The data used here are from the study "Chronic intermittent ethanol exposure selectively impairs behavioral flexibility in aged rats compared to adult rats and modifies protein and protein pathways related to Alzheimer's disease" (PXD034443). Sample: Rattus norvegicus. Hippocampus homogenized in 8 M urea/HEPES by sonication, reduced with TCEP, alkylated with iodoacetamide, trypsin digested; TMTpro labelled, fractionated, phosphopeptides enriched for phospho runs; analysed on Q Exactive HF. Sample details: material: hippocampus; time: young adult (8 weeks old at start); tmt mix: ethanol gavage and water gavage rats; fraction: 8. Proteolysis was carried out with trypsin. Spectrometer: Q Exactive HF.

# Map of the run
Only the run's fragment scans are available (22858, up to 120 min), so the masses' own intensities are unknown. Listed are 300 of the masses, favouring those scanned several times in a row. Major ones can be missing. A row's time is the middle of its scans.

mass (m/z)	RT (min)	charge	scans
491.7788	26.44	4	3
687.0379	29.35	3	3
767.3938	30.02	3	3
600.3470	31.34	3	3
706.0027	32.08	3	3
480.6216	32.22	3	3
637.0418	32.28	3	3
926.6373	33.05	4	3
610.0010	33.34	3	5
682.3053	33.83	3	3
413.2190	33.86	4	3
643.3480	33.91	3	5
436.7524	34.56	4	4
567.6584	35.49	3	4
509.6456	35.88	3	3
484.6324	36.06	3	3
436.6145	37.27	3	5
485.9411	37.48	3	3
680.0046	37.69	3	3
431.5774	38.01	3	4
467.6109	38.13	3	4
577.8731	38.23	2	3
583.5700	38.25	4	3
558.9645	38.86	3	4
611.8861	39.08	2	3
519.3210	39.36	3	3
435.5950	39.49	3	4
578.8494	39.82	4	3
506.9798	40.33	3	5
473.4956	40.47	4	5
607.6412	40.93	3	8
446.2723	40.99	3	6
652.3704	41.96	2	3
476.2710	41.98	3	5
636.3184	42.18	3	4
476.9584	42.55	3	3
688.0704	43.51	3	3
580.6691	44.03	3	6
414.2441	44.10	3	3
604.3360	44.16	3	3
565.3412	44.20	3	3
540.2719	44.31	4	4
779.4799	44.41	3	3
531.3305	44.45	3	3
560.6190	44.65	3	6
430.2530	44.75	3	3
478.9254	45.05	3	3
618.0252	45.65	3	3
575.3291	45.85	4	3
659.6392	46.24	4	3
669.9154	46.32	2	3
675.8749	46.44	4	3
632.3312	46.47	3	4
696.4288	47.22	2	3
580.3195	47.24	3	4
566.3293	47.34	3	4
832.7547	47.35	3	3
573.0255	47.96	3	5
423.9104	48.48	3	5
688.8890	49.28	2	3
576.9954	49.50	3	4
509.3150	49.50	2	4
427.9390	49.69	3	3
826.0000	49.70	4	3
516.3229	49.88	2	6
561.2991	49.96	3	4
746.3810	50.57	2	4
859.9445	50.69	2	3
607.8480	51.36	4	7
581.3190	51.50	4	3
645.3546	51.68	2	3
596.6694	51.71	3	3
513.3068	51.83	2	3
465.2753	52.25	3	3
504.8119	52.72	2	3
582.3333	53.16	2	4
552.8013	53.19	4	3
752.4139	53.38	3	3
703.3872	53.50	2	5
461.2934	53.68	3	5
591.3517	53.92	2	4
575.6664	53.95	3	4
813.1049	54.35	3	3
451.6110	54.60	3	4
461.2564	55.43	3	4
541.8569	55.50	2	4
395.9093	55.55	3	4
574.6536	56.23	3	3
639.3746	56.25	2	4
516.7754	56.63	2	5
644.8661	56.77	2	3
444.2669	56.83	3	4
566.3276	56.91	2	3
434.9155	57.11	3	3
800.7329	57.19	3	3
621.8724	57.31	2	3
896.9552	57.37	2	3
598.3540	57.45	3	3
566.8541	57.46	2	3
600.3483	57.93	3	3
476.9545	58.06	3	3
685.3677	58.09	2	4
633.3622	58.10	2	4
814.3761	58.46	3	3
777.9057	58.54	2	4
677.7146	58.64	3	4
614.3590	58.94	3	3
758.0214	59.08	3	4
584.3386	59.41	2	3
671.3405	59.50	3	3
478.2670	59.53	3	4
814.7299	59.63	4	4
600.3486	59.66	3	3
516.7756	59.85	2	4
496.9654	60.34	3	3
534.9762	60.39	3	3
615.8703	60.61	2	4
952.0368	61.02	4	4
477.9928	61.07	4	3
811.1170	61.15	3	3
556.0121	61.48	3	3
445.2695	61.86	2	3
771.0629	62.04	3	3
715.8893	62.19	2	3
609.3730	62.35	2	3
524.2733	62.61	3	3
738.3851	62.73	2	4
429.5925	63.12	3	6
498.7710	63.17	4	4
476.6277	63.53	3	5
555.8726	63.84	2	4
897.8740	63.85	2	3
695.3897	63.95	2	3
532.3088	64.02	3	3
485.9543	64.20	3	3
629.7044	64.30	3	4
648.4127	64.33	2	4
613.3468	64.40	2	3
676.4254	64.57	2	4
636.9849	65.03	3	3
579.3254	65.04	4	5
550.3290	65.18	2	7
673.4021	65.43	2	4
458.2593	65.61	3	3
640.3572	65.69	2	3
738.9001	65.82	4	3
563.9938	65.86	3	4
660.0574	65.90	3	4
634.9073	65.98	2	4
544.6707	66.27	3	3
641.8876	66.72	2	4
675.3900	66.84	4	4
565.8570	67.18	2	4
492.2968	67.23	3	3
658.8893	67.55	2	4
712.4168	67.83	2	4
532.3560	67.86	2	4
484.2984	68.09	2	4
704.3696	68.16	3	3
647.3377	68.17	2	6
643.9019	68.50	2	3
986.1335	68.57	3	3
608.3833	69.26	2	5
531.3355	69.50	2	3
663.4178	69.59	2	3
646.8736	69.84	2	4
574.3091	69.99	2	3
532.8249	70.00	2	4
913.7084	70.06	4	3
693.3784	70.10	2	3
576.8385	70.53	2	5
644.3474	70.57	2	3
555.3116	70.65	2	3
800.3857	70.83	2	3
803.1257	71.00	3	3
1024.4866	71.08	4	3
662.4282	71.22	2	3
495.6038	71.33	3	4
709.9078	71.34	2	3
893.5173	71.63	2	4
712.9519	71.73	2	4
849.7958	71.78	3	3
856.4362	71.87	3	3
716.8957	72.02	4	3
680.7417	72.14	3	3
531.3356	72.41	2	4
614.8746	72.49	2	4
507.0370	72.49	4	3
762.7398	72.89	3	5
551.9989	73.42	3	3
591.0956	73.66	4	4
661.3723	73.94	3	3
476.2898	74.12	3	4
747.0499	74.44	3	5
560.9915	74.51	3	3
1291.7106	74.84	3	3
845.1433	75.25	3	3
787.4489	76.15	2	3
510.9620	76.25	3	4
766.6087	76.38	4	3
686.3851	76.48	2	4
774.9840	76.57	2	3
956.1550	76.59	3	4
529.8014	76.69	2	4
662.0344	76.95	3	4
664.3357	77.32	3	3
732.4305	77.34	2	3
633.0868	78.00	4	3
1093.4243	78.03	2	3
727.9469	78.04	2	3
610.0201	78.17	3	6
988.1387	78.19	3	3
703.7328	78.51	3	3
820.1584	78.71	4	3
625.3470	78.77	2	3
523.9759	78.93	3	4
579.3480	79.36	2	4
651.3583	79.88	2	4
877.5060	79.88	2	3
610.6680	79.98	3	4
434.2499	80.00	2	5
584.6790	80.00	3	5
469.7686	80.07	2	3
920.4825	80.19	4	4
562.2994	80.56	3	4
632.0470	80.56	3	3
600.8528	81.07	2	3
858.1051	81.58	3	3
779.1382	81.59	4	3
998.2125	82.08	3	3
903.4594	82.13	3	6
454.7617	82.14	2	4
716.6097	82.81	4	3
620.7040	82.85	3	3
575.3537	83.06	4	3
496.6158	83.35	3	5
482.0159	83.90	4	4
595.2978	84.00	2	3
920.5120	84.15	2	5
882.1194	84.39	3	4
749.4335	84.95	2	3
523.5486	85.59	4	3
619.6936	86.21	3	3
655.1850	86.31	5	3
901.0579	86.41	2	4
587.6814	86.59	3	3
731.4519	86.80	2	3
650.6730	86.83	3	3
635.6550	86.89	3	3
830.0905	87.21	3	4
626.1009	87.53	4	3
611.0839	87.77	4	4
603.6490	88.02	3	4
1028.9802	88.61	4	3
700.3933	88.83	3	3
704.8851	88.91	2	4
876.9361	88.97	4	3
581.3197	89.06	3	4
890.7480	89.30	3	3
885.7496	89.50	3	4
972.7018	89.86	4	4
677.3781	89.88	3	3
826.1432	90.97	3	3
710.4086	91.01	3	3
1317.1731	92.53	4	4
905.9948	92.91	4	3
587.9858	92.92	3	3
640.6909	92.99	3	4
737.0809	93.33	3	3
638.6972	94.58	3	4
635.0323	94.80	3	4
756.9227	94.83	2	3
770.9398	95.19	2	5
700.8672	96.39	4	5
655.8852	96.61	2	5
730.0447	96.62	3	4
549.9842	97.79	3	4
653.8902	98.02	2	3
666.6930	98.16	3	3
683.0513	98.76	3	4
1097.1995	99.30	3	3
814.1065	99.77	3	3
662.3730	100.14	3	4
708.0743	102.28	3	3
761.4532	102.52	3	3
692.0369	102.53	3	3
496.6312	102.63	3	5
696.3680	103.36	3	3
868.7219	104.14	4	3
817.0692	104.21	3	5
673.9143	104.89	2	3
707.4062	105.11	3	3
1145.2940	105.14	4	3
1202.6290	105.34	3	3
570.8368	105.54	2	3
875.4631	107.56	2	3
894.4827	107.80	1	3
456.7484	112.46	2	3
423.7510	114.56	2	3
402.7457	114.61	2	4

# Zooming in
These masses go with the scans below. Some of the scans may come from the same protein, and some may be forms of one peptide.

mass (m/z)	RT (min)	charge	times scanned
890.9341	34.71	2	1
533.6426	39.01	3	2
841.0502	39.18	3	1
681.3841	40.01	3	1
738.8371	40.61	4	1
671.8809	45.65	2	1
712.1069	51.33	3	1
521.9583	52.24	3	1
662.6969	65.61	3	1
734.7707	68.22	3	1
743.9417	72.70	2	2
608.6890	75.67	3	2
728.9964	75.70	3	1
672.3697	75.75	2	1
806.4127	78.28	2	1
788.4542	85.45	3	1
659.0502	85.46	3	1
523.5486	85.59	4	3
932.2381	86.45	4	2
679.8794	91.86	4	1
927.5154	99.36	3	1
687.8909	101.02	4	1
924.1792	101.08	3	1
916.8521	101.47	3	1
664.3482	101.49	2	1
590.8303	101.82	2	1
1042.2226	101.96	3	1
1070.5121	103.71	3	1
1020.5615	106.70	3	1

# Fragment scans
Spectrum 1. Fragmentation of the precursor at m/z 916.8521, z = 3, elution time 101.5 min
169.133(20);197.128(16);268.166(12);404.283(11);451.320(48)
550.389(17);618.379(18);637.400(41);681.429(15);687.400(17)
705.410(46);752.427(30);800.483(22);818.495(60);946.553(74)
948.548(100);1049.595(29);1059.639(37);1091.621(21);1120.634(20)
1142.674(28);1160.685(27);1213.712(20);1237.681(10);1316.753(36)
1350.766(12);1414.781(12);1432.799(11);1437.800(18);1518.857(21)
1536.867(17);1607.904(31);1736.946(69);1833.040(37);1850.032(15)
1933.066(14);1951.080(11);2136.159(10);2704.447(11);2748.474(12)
Interpreted peaks:
- internal PV-CO, 169.133
- internal PV, 197.128
- internal PVA, 268.166
- b1+, 404.283
- y1+, 451.320
- b3+, 618.379
- y2+, 637.400
- b4-H2O+, 687.400
- b4+, 705.410
- y3+, 752.427
- b5-H2O+, 800.483
- b5+, 818.495
- b6+, 946.553
- y5+, 948.548
- y6+, 1049.595
- b7+, 1059.639
- y7+, 1120.634
- b8-H2O+, 1142.674
- b8+, 1160.685
- b9-H2O+, 1213.712
- y9+, 1316.753
- b11-H2O+, 1414.781
- b11+, 1432.799
Proposed peptides: {"(tmtpro)-VVDSLQLTASNPVATPVDWK(tmtpro)": "99%"}
From: Peroxiredoxin-6 (Prdx6, O35244)

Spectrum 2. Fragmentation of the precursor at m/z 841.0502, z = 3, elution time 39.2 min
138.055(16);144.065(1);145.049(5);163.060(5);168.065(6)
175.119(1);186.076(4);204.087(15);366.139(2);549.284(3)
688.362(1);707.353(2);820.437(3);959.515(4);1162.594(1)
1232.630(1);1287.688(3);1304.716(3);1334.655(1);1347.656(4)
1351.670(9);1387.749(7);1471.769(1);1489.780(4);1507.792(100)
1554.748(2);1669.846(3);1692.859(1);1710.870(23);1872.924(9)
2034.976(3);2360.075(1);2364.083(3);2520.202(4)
Interpreted peaks:
- HexNAc fragment oxonium, 138.055
- HexNAc fragment oxonium, 144.065
- HexNAc-2H2O oxonium, 168.065
- y1+, 175.119
- HexNAc-H2O oxonium, 186.076
- HexNAc oxonium, 204.087
- HexHexNAc oxonium, 366.139
- b2+, 549.284
- b4+, 707.353
- b5+, 820.437
- Y0+, 1304.716
- Y1+, 1507.792
- Y2+, 1710.870
- Y3+, 1872.924
- Y4+, 2034.976
Proposed peptides: {"(tmtpro)-EDGTLPVN(HexNAc2Hex5)R": "90%"}
From: Neuronal cell adhesion molecule (Nrcam, P97686)

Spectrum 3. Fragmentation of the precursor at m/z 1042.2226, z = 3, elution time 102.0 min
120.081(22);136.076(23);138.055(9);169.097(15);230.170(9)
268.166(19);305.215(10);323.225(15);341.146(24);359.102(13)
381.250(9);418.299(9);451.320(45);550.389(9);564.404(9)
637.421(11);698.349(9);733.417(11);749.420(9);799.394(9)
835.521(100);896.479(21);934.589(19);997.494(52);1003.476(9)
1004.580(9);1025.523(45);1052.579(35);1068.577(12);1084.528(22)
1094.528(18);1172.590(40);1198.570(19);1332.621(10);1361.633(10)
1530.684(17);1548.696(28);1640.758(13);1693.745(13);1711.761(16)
Interpreted peaks:
- imm(F), 120.081
- imm(Y), 136.076
- internal PA, 169.097
- internal PAV, 268.166
- tag ion, 305.215
- internal PAVI, 381.250
- b1+, 418.299
- y1+, 451.320
- y2+, 550.389
- y3+, 637.421
- b4+, 733.417
- y5+, 835.521
- b5+, 896.479
- y6+, 934.589
- b6+, 1025.523
- b7+, 1172.590
- b8+, 1332.621
- b10-H2O+, 1530.684
- b10+, 1548.696
- b11-H2O+, 1693.745
- b11+, 1711.761
Proposed peptides: {"(tmtpro)-INSNYEFC(cam)DTYPAVIVVPTSVK(tmtpro)": "99%"}
From: phosphatidylinositol-3,5-bisphosphate 3-phosphatase (Mtmr1, A0A8I5Y1D5)

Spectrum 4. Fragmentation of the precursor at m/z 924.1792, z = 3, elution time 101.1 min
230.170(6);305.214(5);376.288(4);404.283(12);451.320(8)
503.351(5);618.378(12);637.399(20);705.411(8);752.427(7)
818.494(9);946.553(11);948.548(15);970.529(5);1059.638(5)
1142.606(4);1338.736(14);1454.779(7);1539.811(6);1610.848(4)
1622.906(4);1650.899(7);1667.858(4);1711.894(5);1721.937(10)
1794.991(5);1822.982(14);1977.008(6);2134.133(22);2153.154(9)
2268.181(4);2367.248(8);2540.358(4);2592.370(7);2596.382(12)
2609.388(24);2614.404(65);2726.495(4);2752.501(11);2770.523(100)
Interpreted peaks: -
Proposed peptides: unknown

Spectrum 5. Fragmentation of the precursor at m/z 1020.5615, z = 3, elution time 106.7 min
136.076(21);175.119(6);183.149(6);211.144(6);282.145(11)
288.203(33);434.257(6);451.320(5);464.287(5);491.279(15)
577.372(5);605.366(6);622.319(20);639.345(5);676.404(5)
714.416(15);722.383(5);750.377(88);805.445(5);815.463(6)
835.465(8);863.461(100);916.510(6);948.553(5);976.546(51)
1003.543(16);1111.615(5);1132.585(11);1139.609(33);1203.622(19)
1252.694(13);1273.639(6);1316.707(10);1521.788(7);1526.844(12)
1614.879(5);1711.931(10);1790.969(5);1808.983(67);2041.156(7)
Interpreted peaks:
- imm(Y), 136.076
- y1+, 175.119
- internal LP-CO, 183.149
- internal LP, 211.144
- internal PPS, 282.145
- y2+, 288.203
- b1+, 434.257
- b2+, 491.279
- internal PPSPLL, 605.366
- b3+, 622.319
- y6+, 714.416
- a4+, 722.383
- b4+, 750.377
- y7+, 815.463
- a5+, 835.465
- b5+, 863.461
- y8+, 916.510
- a6+, 948.553
- b6+, 976.546
- y9+, 1003.543
- a7+, 1111.615
- y10+, 1132.585
- b7+, 1139.609
- y11+, 1203.622
- b8+, 1252.694
- y12+, 1316.707
- y14+, 1526.844
- y17-NH3+, 1790.969
Proposed peptides: {"(tmtpro)-EGMQLIYLPPSPLLAESTTPITDIR": "99%"}
From: Nardilysin (Nrdc, P47245)

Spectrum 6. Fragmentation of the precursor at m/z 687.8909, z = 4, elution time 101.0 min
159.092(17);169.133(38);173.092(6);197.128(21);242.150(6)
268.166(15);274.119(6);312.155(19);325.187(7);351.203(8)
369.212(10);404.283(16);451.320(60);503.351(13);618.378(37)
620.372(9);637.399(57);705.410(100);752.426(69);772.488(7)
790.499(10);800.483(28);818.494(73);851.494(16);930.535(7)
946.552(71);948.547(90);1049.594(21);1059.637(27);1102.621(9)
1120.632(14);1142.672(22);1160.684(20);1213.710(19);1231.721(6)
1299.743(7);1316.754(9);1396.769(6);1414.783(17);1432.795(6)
The same neutral mass as scan 1, at another charge and at about the same time. Recurring here: that scan's b11+, y1+, y2+, y3+, y5+, y6+, y7+ and y9+.
Interpreted peaks:
- imm(W), 159.092
- internal PV-CO, 169.133
- internal TA, 173.092
- internal PV, 197.128
- internal LQ, 242.150
- internal PVA, 268.166
- internal PVD, 312.155
- internal PVAT, 369.212
- b1+, 404.283
- y1+, 451.320
- b2+, 503.351
- b3+, 618.378
- y2-NH3+, 620.372
- y2+, 637.399
- b4+, 705.410
- y3+, 752.426
- a5+, 790.499
- b5-H2O+, 800.483
- b5+, 818.494
- y4+, 851.494
- y5-H2O+, 930.535
- b6+, 946.552
- y5+, 948.547
- y6+, 1049.594
- b7+, 1059.637
- y7-H2O+, 1102.621
- y7+, 1120.632
- b8-H2O+, 1142.672
- b8+, 1160.684
- b9-H2O+, 1213.710
- b9+, 1231.721
- y9+, 1316.754
- b11-H2O+, 1414.783
- b11+, 1432.795
Proposed peptides: {"(tmtpro)-VVDSLQLTASNPVATPVDWK(tmtpro)": "99%"}
From: Peroxiredoxin-6 (Prdx6, O35244)

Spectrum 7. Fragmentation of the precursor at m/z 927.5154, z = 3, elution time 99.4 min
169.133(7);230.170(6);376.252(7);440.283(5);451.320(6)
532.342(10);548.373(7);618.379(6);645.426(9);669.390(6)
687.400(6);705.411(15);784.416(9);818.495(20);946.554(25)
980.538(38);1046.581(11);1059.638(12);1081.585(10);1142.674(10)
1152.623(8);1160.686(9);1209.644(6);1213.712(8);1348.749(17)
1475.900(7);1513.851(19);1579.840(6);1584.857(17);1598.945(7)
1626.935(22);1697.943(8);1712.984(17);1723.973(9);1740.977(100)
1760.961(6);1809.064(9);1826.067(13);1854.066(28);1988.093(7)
Relative to scan 6, this peptide measures about 31.99 Da heavier. The peaks in common include that scan's b3+, b4+, b5+, b6+, b7+, b8+ and y1+. Moved by the same mass: scan 6's y2+ to 669.390, y3+ to 784.416, y5+ to 980.538, y6+ to 1081.585, y7+ to 1152.623.
Interpreted peaks:
- y1+, 451.320
- b3+, 618.379
- y2+, 669.390
- b4-H2O+, 687.400
- b4+, 705.411
- y3+, 784.416
- b5+, 818.495
- b6+, 946.554
- y5+, 980.538
- b7+, 1059.638
- y6+, 1081.585
- b8-H2O+, 1142.674
- y7+, 1152.623
- b8+, 1160.686
- b9-H2O+, 1213.712
- y9+, 1348.749
Proposed peptides: {"(tmtpro)-VVDSLQLTASNPVATPVDW(diox)K(tmtpro)": "90%"}
From: Peroxiredoxin-6 (Prdx6, O35244)

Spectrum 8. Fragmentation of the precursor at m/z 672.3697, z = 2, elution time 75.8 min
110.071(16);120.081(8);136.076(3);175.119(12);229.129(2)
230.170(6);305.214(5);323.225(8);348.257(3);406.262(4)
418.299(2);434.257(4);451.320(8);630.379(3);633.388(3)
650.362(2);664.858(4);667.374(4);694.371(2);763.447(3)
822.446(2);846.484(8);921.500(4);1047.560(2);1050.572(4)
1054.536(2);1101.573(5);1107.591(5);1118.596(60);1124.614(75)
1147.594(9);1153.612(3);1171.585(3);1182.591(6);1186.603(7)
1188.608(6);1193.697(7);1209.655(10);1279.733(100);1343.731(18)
Interpreted peaks:
- imm(F), 120.081
- y1+, 175.119
- y2-NH3+, 229.129
- tag ion, 305.214
- a1+, 406.262
- b1+, 434.257
- b3-CH4SO+, 630.379
- y6+, 650.362
- b3+, 694.371
- y7+, 763.447
- y8-CH4SO+, 846.484
- b6-CH4SO+, 921.500
- precursor+, 1343.731
Proposed peptides: {"(tmtpro)-EM(ox)LFGSLAR": "70%"}
From: Nardilysin (Nrdc, P47245), if the peptide is right

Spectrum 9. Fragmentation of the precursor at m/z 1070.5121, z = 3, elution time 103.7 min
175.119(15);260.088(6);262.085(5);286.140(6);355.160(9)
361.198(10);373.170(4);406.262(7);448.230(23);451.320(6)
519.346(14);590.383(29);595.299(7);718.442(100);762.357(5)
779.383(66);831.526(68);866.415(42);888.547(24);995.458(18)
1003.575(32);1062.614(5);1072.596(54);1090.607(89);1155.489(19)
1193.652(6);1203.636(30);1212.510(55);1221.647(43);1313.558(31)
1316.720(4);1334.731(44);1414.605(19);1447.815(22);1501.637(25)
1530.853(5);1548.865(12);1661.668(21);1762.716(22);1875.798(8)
Interpreted peaks:
- y1+, 175.119
- internal GDS, 260.088
- internal TC(cam), 262.085
- internal IGD, 286.140
- y2+, 361.198
- internal IGDS, 373.170
- b1+, 406.262
- y3+, 448.230
- b2+, 519.346
- b3+, 590.383
- y4+, 595.299
- b4+, 718.442
- y6-NH3+, 762.357
- y6+, 779.383
- b5+, 831.526
- y7+, 866.415
- b6+, 888.547
- y8+, 995.458
- b7+, 1003.575
- a8+, 1062.614
- b8-H2O+, 1072.596
- b8+, 1090.607
- y9+, 1155.489
- a9+, 1193.652
- b9-H2O+, 1203.636
- y10+, 1212.510
- b9+, 1221.647
- y11+, 1313.558
- b10-H2O+, 1316.720
- b10+, 1334.731
- y12+, 1414.605
- b11+, 1447.815
- y13+, 1501.637
- b12-H2O+, 1530.853
- b12+, 1548.865
- y14+, 1661.668
- y15+, 1762.716
- y16+, 1875.798
Proposed peptides: {"(tmtpro)-TLAQIGDSMLLTC(cam)STTGC(cam)ESPSFSWR": "99%"}
From: Vascular cell adhesion protein 1 (Vcam1, P29534)

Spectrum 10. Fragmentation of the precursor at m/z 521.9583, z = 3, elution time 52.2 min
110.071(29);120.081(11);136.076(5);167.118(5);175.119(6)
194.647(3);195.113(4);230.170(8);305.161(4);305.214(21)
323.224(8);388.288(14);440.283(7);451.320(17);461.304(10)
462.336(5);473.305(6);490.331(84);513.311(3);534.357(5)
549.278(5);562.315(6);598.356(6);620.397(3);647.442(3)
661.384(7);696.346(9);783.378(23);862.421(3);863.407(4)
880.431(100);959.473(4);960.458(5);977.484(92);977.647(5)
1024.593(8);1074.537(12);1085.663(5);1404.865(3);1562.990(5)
Interpreted peaks:
- imm(F), 120.081
- internal PP-CO, 167.118
- y1+, 175.119
- internal PP, 195.113
- tag ion, 305.214
- a2+, 462.336
- b2-NH3+, 473.305
- b2+, 490.331
- y4+, 549.278
- y5+, 696.346
- y6+, 783.378
- y7-H2O+, 862.421
- y7-NH3+, 863.407
- y7+, 880.431
- y8-H2O+, 959.473
- y8-NH3+, 960.458
- y8+, 977.484
- y9+, 1074.537
Proposed peptides: {"GK(tmtpro)PPPSFSWTR": "99%"}
From: Neuronal cell adhesion molecule (Nrcam, P97686)

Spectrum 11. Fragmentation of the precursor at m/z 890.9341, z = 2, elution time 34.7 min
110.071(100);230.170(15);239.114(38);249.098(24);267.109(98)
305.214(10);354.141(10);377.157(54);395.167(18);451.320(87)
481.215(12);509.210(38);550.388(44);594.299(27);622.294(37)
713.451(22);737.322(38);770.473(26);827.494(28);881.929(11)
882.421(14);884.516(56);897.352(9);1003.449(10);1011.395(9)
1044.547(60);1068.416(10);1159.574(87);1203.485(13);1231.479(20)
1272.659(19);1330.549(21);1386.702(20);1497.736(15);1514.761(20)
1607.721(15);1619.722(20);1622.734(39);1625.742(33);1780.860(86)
Interpreted peaks:
- imm(H), 110.071
- a2+, 239.114
- b2-H2O+, 249.098
- b2+, 267.109
- tag ion, 305.214
- b3-H2O+, 377.157
- b3+, 395.167
- y1+, 451.320
- a4+, 481.215
- b4+, 509.210
- y2+, 550.388
- a5+, 594.299
- b5+, 622.294
- y3+, 713.451
- b6+, 737.322
- y4+, 770.473
- y5+, 827.494
- precursor-H2O++, 881.929
- precursor-NH3++, 882.421
- y6+, 884.516
- b7+, 897.352
- b9+, 1011.395
- y7+, 1044.547
- b10+, 1068.416
- y8+, 1159.574
- a11+, 1203.485
- b11+, 1231.479
- y9+, 1272.659
- b12+, 1330.549
- y10+, 1386.702
- y11-NH3+, 1497.736
- y11+, 1514.761
- precursor+, 1780.860
Proposed peptides: {"HEQNIDC(cam)GGGYVK(tmtpro)": "99%"}
From: Calreticulin (Calr, P18418)

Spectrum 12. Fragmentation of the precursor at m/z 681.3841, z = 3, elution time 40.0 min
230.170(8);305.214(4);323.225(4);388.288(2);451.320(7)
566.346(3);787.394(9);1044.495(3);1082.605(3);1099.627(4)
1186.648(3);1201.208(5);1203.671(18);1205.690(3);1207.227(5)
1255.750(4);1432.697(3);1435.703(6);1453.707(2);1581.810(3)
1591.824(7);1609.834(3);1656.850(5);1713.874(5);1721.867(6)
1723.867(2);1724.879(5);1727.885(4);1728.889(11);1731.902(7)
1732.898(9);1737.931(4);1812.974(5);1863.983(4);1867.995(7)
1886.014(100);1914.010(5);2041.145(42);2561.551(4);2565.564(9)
Interpreted peaks:
- tag ion, 305.214
- y1+, 451.320
- y2+, 566.346
- b4+, 787.394
- b6+, 1044.495
- y5+, 1255.750
- b8+, 1591.824
Proposed peptides: {"(tmtpro)-FYGDQEK(tmtpro)DK(tmtpro)": "90%"}
From: Calreticulin (Calr, P18418)

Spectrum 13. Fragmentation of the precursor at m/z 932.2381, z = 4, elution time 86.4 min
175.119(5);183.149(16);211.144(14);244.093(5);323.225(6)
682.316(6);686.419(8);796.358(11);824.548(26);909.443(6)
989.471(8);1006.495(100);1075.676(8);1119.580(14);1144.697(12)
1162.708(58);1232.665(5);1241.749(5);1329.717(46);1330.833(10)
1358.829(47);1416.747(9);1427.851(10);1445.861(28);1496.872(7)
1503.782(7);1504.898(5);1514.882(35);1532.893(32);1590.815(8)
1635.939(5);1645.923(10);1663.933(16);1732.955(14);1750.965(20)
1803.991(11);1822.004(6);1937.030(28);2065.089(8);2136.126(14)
Interpreted peaks:
- y1+, 175.119
- internal PL-CO, 183.149
- internal PL, 211.144
- internal DQ, 244.093
- y6+, 682.316
- y7+, 796.358
- b2+, 824.548
- y8+, 909.443
- y9-NH3+, 989.471
- y9+, 1006.495
- b5+, 1075.676
- y10+, 1119.580
- b6-H2O+, 1144.697
- b6+, 1162.708
- y11+, 1232.665
- b7-H2O+, 1241.749
- y12+, 1329.717
- a8+, 1330.833
- b8+, 1358.829
- y13+, 1416.747
- b9-H2O+, 1427.851
- b9+, 1445.861
- y14+, 1503.782
- a10+, 1504.898
- b10-H2O+, 1514.882
- b10+, 1532.893
- y15+, 1590.815
- a11+, 1635.939
- b11-H2O+, 1645.923
- b11+, 1663.933
- b12-H2O+, 1732.955
- b12+, 1750.965
- b13-H2O+, 1803.991
- b13+, 1822.004
- b14+, 1937.030
- b15+, 2065.089
- b16+, 2136.126
Proposed peptides: {"(tmtpro)-SK(tmtpro)PPGSPVSSMSADQASSSPLLPLNSGEFSR": "98%"}
From: Tether containing UBX domain for GLUT4 (Aspscr1, A6HLH6)

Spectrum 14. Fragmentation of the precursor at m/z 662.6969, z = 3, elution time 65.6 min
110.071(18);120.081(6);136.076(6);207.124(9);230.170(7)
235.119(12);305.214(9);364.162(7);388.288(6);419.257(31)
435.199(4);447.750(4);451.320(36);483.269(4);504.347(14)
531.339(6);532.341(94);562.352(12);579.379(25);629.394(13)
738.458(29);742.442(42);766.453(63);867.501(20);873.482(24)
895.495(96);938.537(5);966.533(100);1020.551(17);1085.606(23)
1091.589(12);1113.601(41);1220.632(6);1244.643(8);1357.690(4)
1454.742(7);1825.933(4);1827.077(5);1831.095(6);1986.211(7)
Interpreted peaks:
- imm(H), 110.071
- imm(F), 120.081
- imm(Y), 136.076
- internal PH-CO, 207.124
- internal PH, 235.119
- tag ion, 305.214
- internal PHE, 364.162
- b1+, 419.257
- internal PHEA, 435.199
- y1+, 451.320
- a2+, 504.347
- b2+, 532.341
- y2-NH3+, 562.352
- y2+, 579.379
- b3+, 629.394
- a4+, 738.458
- y3+, 742.442
- b4+, 766.453
- a5+, 867.501
- y4+, 873.482
- b5+, 895.495
- a6+, 938.537
- b6+, 966.533
- y5+, 1020.551
- a7+, 1085.606
- y6+, 1091.589
- b7+, 1113.601
- y7+, 1220.632
- b8+, 1244.643
- y8+, 1357.690
- y9+, 1454.742
Proposed peptides: {"(tmtpro)-NIPHEAFMYQK(tmtpro)": "99%"}
From: 4'-phosphopantetheine phosphatase (Pank4, Q923S8)

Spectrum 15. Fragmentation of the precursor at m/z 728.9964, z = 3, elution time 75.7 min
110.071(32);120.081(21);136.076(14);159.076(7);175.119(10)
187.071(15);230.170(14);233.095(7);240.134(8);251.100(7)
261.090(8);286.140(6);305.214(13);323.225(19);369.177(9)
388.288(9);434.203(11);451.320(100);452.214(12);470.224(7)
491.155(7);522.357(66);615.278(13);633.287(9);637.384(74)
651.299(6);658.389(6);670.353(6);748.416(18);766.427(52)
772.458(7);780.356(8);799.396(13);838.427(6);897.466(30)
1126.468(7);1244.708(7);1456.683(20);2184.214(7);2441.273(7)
Interpreted peaks:
- imm(F), 120.081
- imm(Y), 136.076
- a2+, 159.076
- b2+, 187.071
- internal ME-CO, 233.095
- internal ME, 261.090
- b3+, 286.140
- tag ion, 305.214
- b4-H2O+, 369.177
- y1+, 451.320
- b5-H2O+, 470.224
- y2+, 522.357
- b6-H2O+, 633.287
- y3+, 637.384
- b6+, 651.299
- y4-H2O+, 748.416
- y4+, 766.427
- b7-H2O+, 780.356
- y5+, 897.466
Proposed peptides: {"EGVTTYFSGDC(cam)AMEDAK(tmtpro)": "99%"}
From: Dipeptidyl peptidase 3 (Dpp3, O55096)

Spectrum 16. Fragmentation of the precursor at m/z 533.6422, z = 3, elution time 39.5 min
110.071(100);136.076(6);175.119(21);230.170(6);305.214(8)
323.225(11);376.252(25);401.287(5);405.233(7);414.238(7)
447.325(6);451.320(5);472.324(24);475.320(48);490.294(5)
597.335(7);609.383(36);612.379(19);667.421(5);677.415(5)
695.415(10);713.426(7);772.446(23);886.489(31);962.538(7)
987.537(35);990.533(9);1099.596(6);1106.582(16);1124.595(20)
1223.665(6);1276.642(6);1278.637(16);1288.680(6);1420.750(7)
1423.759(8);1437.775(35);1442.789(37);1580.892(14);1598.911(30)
Interpreted peaks:
- imm(H), 110.071
- imm(Y), 136.076
- y1+, 175.119
- tag ion, 305.214
- b1+, 376.252
- y3+, 401.287
- b5-H2O++, 405.233
- b5++, 414.238
- a2+, 447.325
- y4+, 472.324
- b2+, 475.320
- y5+, 609.383
- b3+, 612.379
- b4-H2O+, 695.415
- b4+, 713.426
- y6+, 772.446
- y7+, 886.489
- a6+, 962.538
- y8+, 987.537
- b6+, 990.533
- y9-H2O+, 1106.582
- y9+, 1124.595
- y10+, 1223.665
- precursor+, 1598.911
Proposed peptides: {"(tmtpro)-AVHTNYHALLR": "99%"}
From: 4'-phosphopantetheine phosphatase (Pank4, Q923S8)

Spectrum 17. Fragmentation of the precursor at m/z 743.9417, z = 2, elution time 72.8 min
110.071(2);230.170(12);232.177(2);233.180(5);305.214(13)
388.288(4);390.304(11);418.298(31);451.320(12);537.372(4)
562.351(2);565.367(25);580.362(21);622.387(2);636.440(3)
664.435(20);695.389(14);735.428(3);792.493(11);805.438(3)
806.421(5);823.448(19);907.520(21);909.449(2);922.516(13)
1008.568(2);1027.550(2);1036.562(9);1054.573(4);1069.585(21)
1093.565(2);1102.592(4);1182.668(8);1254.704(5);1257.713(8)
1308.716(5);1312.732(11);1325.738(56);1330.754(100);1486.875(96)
Interpreted peaks:
- tag ion, 305.214
- a1+, 390.304
- b1+, 418.298
- y1+, 451.320
- a2+, 537.372
- y2-H2O+, 562.351
- b2+, 565.367
- y2+, 580.362
- a3+, 636.440
- b3+, 664.435
- y3+, 695.389
- precursor-NH3++, 735.428
- b4+, 792.493
- y4-H2O+, 805.438
- y4-NH3+, 806.421
- y4+, 823.448
- b5+, 907.520
- y5+, 922.516
- a6+, 1008.568
- b6+, 1036.562
- y6+, 1069.585
- precursor+, 1486.875
Proposed peptides: {"(tmtpro)-LFVQDEK(tmtpro)": "99%"}
From: Dipeptidyl peptidase 3 (Dpp3, O55096)

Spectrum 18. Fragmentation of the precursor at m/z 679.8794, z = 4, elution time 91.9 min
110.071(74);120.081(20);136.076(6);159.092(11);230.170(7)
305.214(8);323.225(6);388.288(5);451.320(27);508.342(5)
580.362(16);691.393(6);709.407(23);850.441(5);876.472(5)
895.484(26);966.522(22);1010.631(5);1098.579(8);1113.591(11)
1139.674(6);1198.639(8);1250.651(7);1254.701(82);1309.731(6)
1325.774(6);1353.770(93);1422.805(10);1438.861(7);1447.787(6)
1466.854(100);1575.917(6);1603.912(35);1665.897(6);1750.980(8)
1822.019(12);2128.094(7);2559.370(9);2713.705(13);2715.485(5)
Interpreted peaks:
- imm(H), 110.071
- imm(F), 120.081
- imm(W), 159.092
- tag ion, 305.214
- y1+, 451.320
- y2+, 580.362
- y3-H2O+, 691.393
- y3+, 709.407
- y4+, 895.484
- y5+, 966.522
- b3+, 1010.631
- y6+, 1113.591
- b4+, 1139.674
- y7+, 1250.651
- b5+, 1254.701
- a6+, 1325.774
- b6+, 1353.770
- a7+, 1438.861
- b7+, 1466.854
- a8+, 1575.917
- b8+, 1603.912
- b9+, 1750.980
- b10+, 1822.019
Proposed peptides: {"(tmtpro)-K(tmtpro)C(cam)IEDVIHFAWEEK(tmtpro)": "99%"}
From: alanine transaminase (Gpt2_predicted, A6KDD8)

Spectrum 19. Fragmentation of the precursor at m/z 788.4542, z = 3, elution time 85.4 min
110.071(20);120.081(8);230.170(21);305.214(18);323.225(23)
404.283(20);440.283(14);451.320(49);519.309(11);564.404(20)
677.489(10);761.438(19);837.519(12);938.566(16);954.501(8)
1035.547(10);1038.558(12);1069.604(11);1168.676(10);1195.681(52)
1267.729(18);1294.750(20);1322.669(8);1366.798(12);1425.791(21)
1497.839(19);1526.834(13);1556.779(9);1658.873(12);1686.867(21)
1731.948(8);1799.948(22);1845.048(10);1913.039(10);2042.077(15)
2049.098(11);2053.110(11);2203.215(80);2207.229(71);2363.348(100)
Interpreted peaks:
- tag ion, 305.214
- b1+, 404.283
- y1+, 451.320
- b2+, 519.309
- y2+, 564.404
- y3+, 677.489
- y4+, 837.519
- y5+, 938.566
- y6+, 1069.604
- y7+, 1168.676
- b5+, 1195.681
- b6+, 1294.750
- b7+, 1425.791
- b8+, 1526.834
- a9+, 1658.873
- b9+, 1686.867
- b10+, 1799.948
- y10+, 1845.048
- b11+, 1913.039
- precursor+, 2363.348
Proposed peptides: {"(tmtpro)-VDK(tmtpro)EDVMTC(cam)LIK(tmtpro)": "99%"}
From: 4'-phosphopantetheine phosphatase (Pank4, Q923S8)

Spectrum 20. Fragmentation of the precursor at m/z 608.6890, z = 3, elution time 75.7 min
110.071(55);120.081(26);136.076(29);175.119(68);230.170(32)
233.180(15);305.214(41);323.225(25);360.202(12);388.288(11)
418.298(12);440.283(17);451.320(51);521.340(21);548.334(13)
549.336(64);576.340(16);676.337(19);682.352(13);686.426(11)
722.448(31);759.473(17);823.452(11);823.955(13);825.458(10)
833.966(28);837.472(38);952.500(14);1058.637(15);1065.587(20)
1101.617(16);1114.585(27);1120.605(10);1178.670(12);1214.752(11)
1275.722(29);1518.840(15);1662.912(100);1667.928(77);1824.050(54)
Interpreted peaks:
- imm(F), 120.081
- y1+, 175.119
- tag ion, 305.214
- a2+, 521.340
- b2+, 549.336
- y3+, 722.448
- b4+, 759.473
- y4+, 837.472
- y5+, 952.500
- y6+, 1065.587
- y7+, 1178.670
- y8+, 1275.722
- precursor+, 1824.050
Proposed peptides: {"(tmtpro)-PFPIIDDK(tmtpro)DR": "99%"}
From: Peroxiredoxin-6 (Prdx6, O35244)

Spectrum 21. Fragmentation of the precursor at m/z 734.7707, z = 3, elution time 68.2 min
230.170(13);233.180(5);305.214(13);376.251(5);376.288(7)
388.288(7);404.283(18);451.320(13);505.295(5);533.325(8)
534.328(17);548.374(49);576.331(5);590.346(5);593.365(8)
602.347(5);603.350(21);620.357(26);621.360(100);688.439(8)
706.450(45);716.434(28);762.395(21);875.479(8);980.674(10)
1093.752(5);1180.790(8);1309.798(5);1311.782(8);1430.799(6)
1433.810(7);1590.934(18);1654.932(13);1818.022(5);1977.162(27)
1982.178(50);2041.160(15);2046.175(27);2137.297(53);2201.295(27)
Interpreted peaks:
- tag ion, 305.214
- b1+, 376.251
- y1+, 451.320
- b2+, 505.295
- y2+, 548.374
- b3+, 576.331
- b5+, 762.395
- b6+, 875.479
- y3+, 980.674
- y4+, 1093.752
- y5+, 1180.790
- b10-CH4SO+, 1590.934
- b10+, 1654.932
Proposed peptides: {"(tmtpro)-AEAADLM(ox)SLK(tmtpro)PK(tmtpro)": "99%"}
From: Peroxiredoxin-like 2A (Prxl2a, Q6AXX6)

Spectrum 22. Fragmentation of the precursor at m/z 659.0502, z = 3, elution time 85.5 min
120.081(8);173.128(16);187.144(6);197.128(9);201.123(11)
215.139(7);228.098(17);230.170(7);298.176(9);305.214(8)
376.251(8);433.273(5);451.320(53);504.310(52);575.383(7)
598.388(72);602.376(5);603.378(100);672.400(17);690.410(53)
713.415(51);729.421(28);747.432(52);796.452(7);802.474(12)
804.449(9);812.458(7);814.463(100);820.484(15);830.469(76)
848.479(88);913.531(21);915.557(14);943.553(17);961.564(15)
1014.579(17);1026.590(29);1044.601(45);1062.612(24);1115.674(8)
Interpreted peaks:
- imm(F), 120.081
- internal TV-CO, 173.128
- internal TL-CO, 187.144
- internal TL-H2O, 197.128
- internal TV, 201.123
- internal TL, 215.139
- tag ion, 305.214
- b1+, 376.251
- b2+, 433.273
- y1+, 451.320
- b3+, 504.310
- a4+, 575.383
- y2+, 598.388
- b4+, 603.378
- b5-H2O+, 672.400
- b5+, 690.410
- y3+, 713.415
- b6-H2O+, 729.421
- b6+, 747.432
- y4-H2O+, 796.452
- y4+, 814.463
- a7+, 820.484
- b7-H2O+, 830.469
- b7+, 848.479
- y5+, 913.531
- b8-H2O+, 943.553
- b8+, 961.564
- y6+, 1014.579
- b9-H2O+, 1044.601
- b9+, 1062.612
Proposed peptides: {"(tmtpro)-AGAVSGTLTVTDFK(tmtpro)": "99%"}
From: phosphatidylinositol-3,5-bisphosphate 3-phosphatase (Mtmr1, A0A8I5Y1D5)

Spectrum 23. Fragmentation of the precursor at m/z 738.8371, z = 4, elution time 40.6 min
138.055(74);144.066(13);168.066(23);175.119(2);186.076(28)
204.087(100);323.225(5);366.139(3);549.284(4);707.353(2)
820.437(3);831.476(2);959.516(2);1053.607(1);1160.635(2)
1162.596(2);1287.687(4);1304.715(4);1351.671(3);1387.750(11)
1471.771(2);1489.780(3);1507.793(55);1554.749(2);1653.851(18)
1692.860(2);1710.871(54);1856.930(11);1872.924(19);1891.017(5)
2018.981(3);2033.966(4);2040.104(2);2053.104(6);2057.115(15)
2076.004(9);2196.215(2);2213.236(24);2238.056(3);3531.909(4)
Interpreted peaks:
- HexNAc fragment oxonium, 138.055
- HexNAc fragment oxonium, 144.066
- HexNAc-2H2O oxonium, 168.066
- y1+, 175.119
- HexNAc-H2O oxonium, 186.076
- HexNAc oxonium, 204.087
- HexHexNAc oxonium, 366.139
- b2+, 549.284
- b4+, 707.353
- b5+, 820.437
- Y0+, 1304.715
- Y1+, 1507.793
- Y1+Fuc+, 1653.851
- Y2+, 1710.871
- Y2+Fuc+, 1856.930
- Y3+, 1872.924
Proposed peptides: {"(tmtpro)-EDGTLPVN(HexNAc5Hex3Fuc1)R": "90%"}
From: Neuronal cell adhesion molecule (Nrcam, P97686)

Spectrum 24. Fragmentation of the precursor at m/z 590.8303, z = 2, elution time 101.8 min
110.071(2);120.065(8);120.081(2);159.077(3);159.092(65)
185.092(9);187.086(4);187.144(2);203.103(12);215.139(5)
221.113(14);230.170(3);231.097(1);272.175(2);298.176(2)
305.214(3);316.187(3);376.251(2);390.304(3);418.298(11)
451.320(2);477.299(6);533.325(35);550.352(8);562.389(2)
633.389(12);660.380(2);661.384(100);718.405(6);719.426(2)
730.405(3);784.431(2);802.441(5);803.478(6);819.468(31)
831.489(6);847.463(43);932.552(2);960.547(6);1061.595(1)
Interpreted peaks:
- y1+, 120.065
- imm(W), 159.092
- internal LT-CO, 187.144
- y2-H2O+, 203.103
- internal LT, 215.139
- y2+, 221.113
- tag ion, 305.214
- y3-H2O+, 316.187
- a1+, 390.304
- b1+, 418.298
- b2+, 533.325
- a3+, 633.389
- b3+, 661.384
- a4+, 819.468
- b4+, 847.463
- a5+, 932.552
- b5+, 960.547
- b6+, 1061.595
Proposed peptides: {"(tmtpro)-LDQWLTT": "99%"}
From: Beta-soluble NSF attachment protein (Napb, P85969) (or a close relative)

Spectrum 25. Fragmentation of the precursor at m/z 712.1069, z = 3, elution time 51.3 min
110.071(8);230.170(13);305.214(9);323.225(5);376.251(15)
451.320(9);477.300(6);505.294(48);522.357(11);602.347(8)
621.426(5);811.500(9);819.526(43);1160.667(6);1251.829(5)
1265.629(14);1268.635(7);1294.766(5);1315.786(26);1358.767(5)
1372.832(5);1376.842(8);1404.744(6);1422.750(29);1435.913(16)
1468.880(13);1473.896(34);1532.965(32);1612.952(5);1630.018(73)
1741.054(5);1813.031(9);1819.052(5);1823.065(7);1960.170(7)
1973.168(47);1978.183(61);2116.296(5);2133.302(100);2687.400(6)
Interpreted peaks:
- tag ion, 305.214
- b1+, 376.251
- y1+, 451.320
- a2+, 477.300
- b2+, 505.294
- y2+, 522.357
- b3+, 602.347
- y3+, 621.426
- internal PPPSK(tmtpro), 811.500
- y5+, 819.526
- y6+, 1251.829
- b7+, 1315.786
- y8+, 1435.913
- y9+, 1532.965
- b10+, 1612.952
- y10+, 1630.018
- y11-H2O+, 1741.054
Proposed peptides: {"(tmtpro)-AEPPPSK(tmtpro)PTVAK(tmtpro)": "99%"}
From: bMERB domain-containing protein 1 (Bmerb1, Q5FVJ5)

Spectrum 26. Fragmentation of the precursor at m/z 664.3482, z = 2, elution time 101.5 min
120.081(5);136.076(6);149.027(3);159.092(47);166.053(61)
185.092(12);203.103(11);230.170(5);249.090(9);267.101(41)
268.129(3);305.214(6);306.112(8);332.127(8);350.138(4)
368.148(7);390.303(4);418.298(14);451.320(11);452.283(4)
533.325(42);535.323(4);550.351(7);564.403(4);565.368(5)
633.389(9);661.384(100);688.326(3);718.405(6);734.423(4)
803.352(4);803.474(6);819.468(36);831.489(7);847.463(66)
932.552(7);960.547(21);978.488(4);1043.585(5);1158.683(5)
Compared with scan 24, the neutral mass is about 147.04 Da heavier. Shared peaks include that scan's b1+, b2+, b3+, b4+ and b5+. Moved by the same mass: scan 24's y1+ to 267.101 (y2+ here), y2+ to 368.148 (y3+ here).
Interpreted peaks:
- imm(W), 159.092
- y1+, 166.053
- y2-CH4SO+, 203.103
- y2-H2O+, 249.090
- y2+, 267.101
- tag ion, 305.214
- y3-H2O+, 350.138
- y3+, 368.148
- a1+, 390.303
- b1+, 418.298
- b2+, 533.325
- a3+, 633.389
- b3+, 661.384
- a4+, 819.468
- b4+, 847.463
- a5+, 932.552
- b5+, 960.547
- b6-H2O+, 1043.585
Proposed peptides: {"(tmtpro)-LDQWLTTM(ox)": "99%"}
From: Beta-soluble NSF attachment protein (Napb, P85969) (or a close relative)

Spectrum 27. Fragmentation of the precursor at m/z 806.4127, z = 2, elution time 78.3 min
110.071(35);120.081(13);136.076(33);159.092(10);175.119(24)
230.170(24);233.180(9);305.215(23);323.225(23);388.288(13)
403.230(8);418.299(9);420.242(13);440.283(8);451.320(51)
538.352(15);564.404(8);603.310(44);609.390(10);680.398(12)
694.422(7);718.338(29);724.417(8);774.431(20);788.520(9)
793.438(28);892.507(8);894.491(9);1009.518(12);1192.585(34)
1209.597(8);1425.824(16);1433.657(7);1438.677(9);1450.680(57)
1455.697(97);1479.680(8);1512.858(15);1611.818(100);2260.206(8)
Interpreted peaks:
- imm(F), 120.081
- y1+, 175.119
- tag ion, 305.215
- y3+, 403.230
- b1+, 420.242
- y5+, 603.310
- b3+, 680.398
- y6+, 718.338
- b5+, 894.491
- b6+, 1009.518
- y10+, 1192.585
- b8+, 1209.597
- precursor+, 1611.818
Proposed peptides: {"(tmtpro)-DFLVDDAEVER": "99%"}
From: bMERB domain-containing protein 1 (Bmerb1, Q5FVJ5)

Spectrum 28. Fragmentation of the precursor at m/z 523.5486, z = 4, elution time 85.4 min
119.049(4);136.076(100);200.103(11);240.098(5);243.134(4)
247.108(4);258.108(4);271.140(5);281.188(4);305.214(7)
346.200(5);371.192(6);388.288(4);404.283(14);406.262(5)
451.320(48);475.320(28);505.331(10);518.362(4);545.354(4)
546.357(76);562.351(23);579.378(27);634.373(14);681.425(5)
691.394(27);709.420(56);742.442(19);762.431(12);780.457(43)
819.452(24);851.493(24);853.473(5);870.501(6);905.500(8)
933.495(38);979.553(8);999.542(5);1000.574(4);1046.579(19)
Interpreted peaks:
- imm(Y), 136.076
- internal AQ, 200.103
- internal EQ-H2O, 240.098
- internal LE, 243.134
- internal EQ, 258.108
- internal AAQ, 271.140
- tag ion, 305.214
- internal QLE, 371.192
- b1+, 404.283
- y1+, 451.320
- b2+, 475.320
- a3+, 518.362
- b3+, 546.357
- y2-NH3+, 562.351
- y2+, 579.378
- a4+, 681.425
- b4+, 709.420
- y3+, 742.442
- b5+, 780.457
- b6+, 851.493
- y4-NH3+, 853.473
- y4+, 870.501
- b7+, 979.553
- y5+, 999.542
Proposed peptides: {"(tmtpro)-VAAYAAQLEQYQK(tmtpro)": "99%"}
From: Beta-soluble NSF attachment protein (Napb, P85969)

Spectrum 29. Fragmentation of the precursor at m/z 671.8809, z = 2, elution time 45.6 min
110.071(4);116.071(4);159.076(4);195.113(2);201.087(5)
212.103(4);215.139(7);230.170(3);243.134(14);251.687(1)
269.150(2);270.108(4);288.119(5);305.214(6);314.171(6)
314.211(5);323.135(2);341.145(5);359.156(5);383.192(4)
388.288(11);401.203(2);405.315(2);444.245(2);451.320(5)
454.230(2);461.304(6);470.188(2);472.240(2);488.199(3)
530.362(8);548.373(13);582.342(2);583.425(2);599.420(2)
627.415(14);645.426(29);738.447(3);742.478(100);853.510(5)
Interpreted peaks:
- y1+, 116.071
- internal AS, 159.076
- internal PP, 195.113
- internal EA, 201.087
- a2+, 215.139
- b2+, 243.134
- internal EAS-H2O, 270.108
- internal EAS, 288.119
- tag ion, 305.214
- b3+, 314.171
- internal EASA, 359.156
- b4-H2O+, 383.192
- b4+, 401.203
- a5+, 444.245
- b5-H2O+, 454.230
- b5+, 472.240
- y2-H2O+, 530.362
- y2+, 548.373
- y3-H2O+, 627.415
- y3+, 645.426
- y4+, 742.478
- y5-H2O+, 853.510
Proposed peptides: {"IEASAEPPK(tmtpro)P": "99%"}
From: Opioid growth factor receptor (Ogfr, Q9QXY4)

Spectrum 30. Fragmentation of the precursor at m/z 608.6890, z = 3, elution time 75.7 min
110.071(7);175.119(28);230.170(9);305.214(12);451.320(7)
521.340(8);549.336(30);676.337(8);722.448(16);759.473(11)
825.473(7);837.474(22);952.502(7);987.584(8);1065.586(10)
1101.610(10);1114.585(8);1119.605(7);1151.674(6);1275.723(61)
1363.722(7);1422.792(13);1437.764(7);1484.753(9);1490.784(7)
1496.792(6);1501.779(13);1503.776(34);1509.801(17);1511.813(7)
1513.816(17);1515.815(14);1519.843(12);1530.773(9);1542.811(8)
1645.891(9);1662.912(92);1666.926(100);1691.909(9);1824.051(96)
The same precursor as scan 20 and at about the same time. Shared peaks include that scan's b2+, b4+, y1+, y3+, y4+, y5+, y6+ and y8+.
Interpreted peaks:
- y1+, 175.119
- tag ion, 305.214
- a2+, 521.340
- b2+, 549.336
- y3+, 722.448
- b4+, 759.473
- b9++, 825.473
- y4+, 837.474
- y5+, 952.502
- b6+, 987.584
- y6+, 1065.586
- y8+, 1275.723
- y9+, 1422.792
- precursor+, 1824.051
Proposed peptides: {"(tmtpro)-PFPIIDDK(tmtpro)DR": "99%"}
From: Peroxiredoxin-6 (Prdx6, O35244)

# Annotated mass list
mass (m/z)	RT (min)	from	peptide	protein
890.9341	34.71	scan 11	HEQNIDC(cam)GGGYVK(tmtpro)	Calr
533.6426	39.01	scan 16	(tmtpro)-AVHTNYHALLR	Pank4
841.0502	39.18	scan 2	(tmtpro)-EDGTLPVN(HexNAc2Hex5)R	Nrcam
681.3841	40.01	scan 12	(tmtpro)-FYGDQEK(tmtpro)DK(tmtpro)	Calr
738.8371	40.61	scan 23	(tmtpro)-EDGTLPVN(HexNAc5Hex3Fuc1)R	Nrcam
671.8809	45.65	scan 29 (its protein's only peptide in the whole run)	IEASAEPPK(tmtpro)P	Ogfr (rests on one peptide)
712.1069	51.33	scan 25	(tmtpro)-AEPPPSK(tmtpro)PTVAK(tmtpro)	Bmerb1
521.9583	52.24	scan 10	GK(tmtpro)PPPSFSWTR	Nrcam
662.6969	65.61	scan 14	(tmtpro)-NIPHEAFMYQK(tmtpro)	Pank4
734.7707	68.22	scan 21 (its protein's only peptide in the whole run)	(tmtpro)-AEAADLM(ox)SLK(tmtpro)PK(tmtpro)	Prxl2a (rests on one peptide)
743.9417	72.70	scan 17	(tmtpro)-LFVQDEK(tmtpro)	Dpp3
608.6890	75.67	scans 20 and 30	(tmtpro)-PFPIIDDK(tmtpro)DR	Prdx6
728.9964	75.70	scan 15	EGVTTYFSGDC(cam)AMEDAK(tmtpro)	Dpp3
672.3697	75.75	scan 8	(tmtpro)-EM(ox)LFGSLAR (uncertain)	Nrdc, if the peptide is right
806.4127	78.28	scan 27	(tmtpro)-DFLVDDAEVER	Bmerb1
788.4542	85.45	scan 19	(tmtpro)-VDK(tmtpro)EDVMTC(cam)LIK(tmtpro)	Pank4
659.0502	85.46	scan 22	(tmtpro)-AGAVSGTLTVTDFK(tmtpro)	Mtmr1
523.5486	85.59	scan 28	(tmtpro)-VAAYAAQLEQYQK(tmtpro)	Napb
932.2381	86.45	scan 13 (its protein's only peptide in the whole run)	(tmtpro)-SK(tmtpro)PPGSPVSSMSADQASSSPLLPLNSGEFSR	Aspscr1 (rests on one peptide)
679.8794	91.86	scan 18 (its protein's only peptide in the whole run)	(tmtpro)-K(tmtpro)C(cam)IEDVIHFAWEEK(tmtpro)	alanine transaminase (A6KDD8) (rests on one peptide)
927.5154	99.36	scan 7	(tmtpro)-VVDSLQLTASNPVATPVDW(diox)K(tmtpro)	Prdx6
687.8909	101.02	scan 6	(tmtpro)-VVDSLQLTASNPVATPVDWK(tmtpro)	Prdx6
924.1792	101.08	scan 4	unknown	-
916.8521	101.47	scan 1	(tmtpro)-VVDSLQLTASNPVATPVDWK(tmtpro)	Prdx6
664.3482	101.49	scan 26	(tmtpro)-LDQWLTTM(ox)	Napb (or a close relative)
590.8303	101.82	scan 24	(tmtpro)-LDQWLTT	Napb (or a close relative)
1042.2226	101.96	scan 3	(tmtpro)-INSNYEFC(cam)DTYPAVIVVPTSVK(tmtpro)	Mtmr1
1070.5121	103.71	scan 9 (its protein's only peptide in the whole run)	(tmtpro)-TLAQIGDSMLLTC(cam)STTGC(cam)ESPSFSWR	Vcam1 (rests on one peptide)
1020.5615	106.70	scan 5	(tmtpro)-EGMQLIYLPPSPLLAESTTPITDIR	Nrdc

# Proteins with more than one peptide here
- Scans 1, 6, 7, 20 and 30: 2 peptides of Peroxiredoxin-6 (Prdx6, O35244). These scans cover residues 99-108 and 163-182 of its 224 residues.
- Scans 2, 10 and 23: 2 peptides of Neuronal cell adhesion molecule (Nrcam, P97686). These scans cover residues 72-82 and 307-315 of its 1214 residues.
- Scans 3 and 22: 2 peptides of phosphatidylinositol-3,5-bisphosphate 3-phosphatase (Mtmr1, A0A8I5Y1D5). These scans cover residues 144-157 and 275-296 of its 689 residues.
- Scans 11 and 12: 2 peptides of Calreticulin (Calr, P18418). These scans cover residues 56-64 and 99-111 of its 416 residues.
- Scans 14, 16 and 19: 3 peptides of 4'-phosphopantetheine phosphatase (Pank4, Q923S8). These scans cover residues 142-153, 161-171 and 729-739 of its 773 residues.
- Scans 15 and 17: 2 peptides of Dipeptidyl peptidase 3 (Dpp3, O55096). These scans cover residues 166-182 and 460-466 of its 738 residues.
- Scans 24, 26 and 28: 3 peptides of Beta-soluble NSF attachment protein (Napb, P85969). These scans cover residues 167-179 and 271-278 of its 297 residues. 2 of the peptides could also come from a close relative.
- Scans 25 and 27: 2 peptides of bMERB domain-containing protein 1 (Bmerb1, Q5FVJ5). These scans cover residues 127-137 and 174-185 of its 203 residues.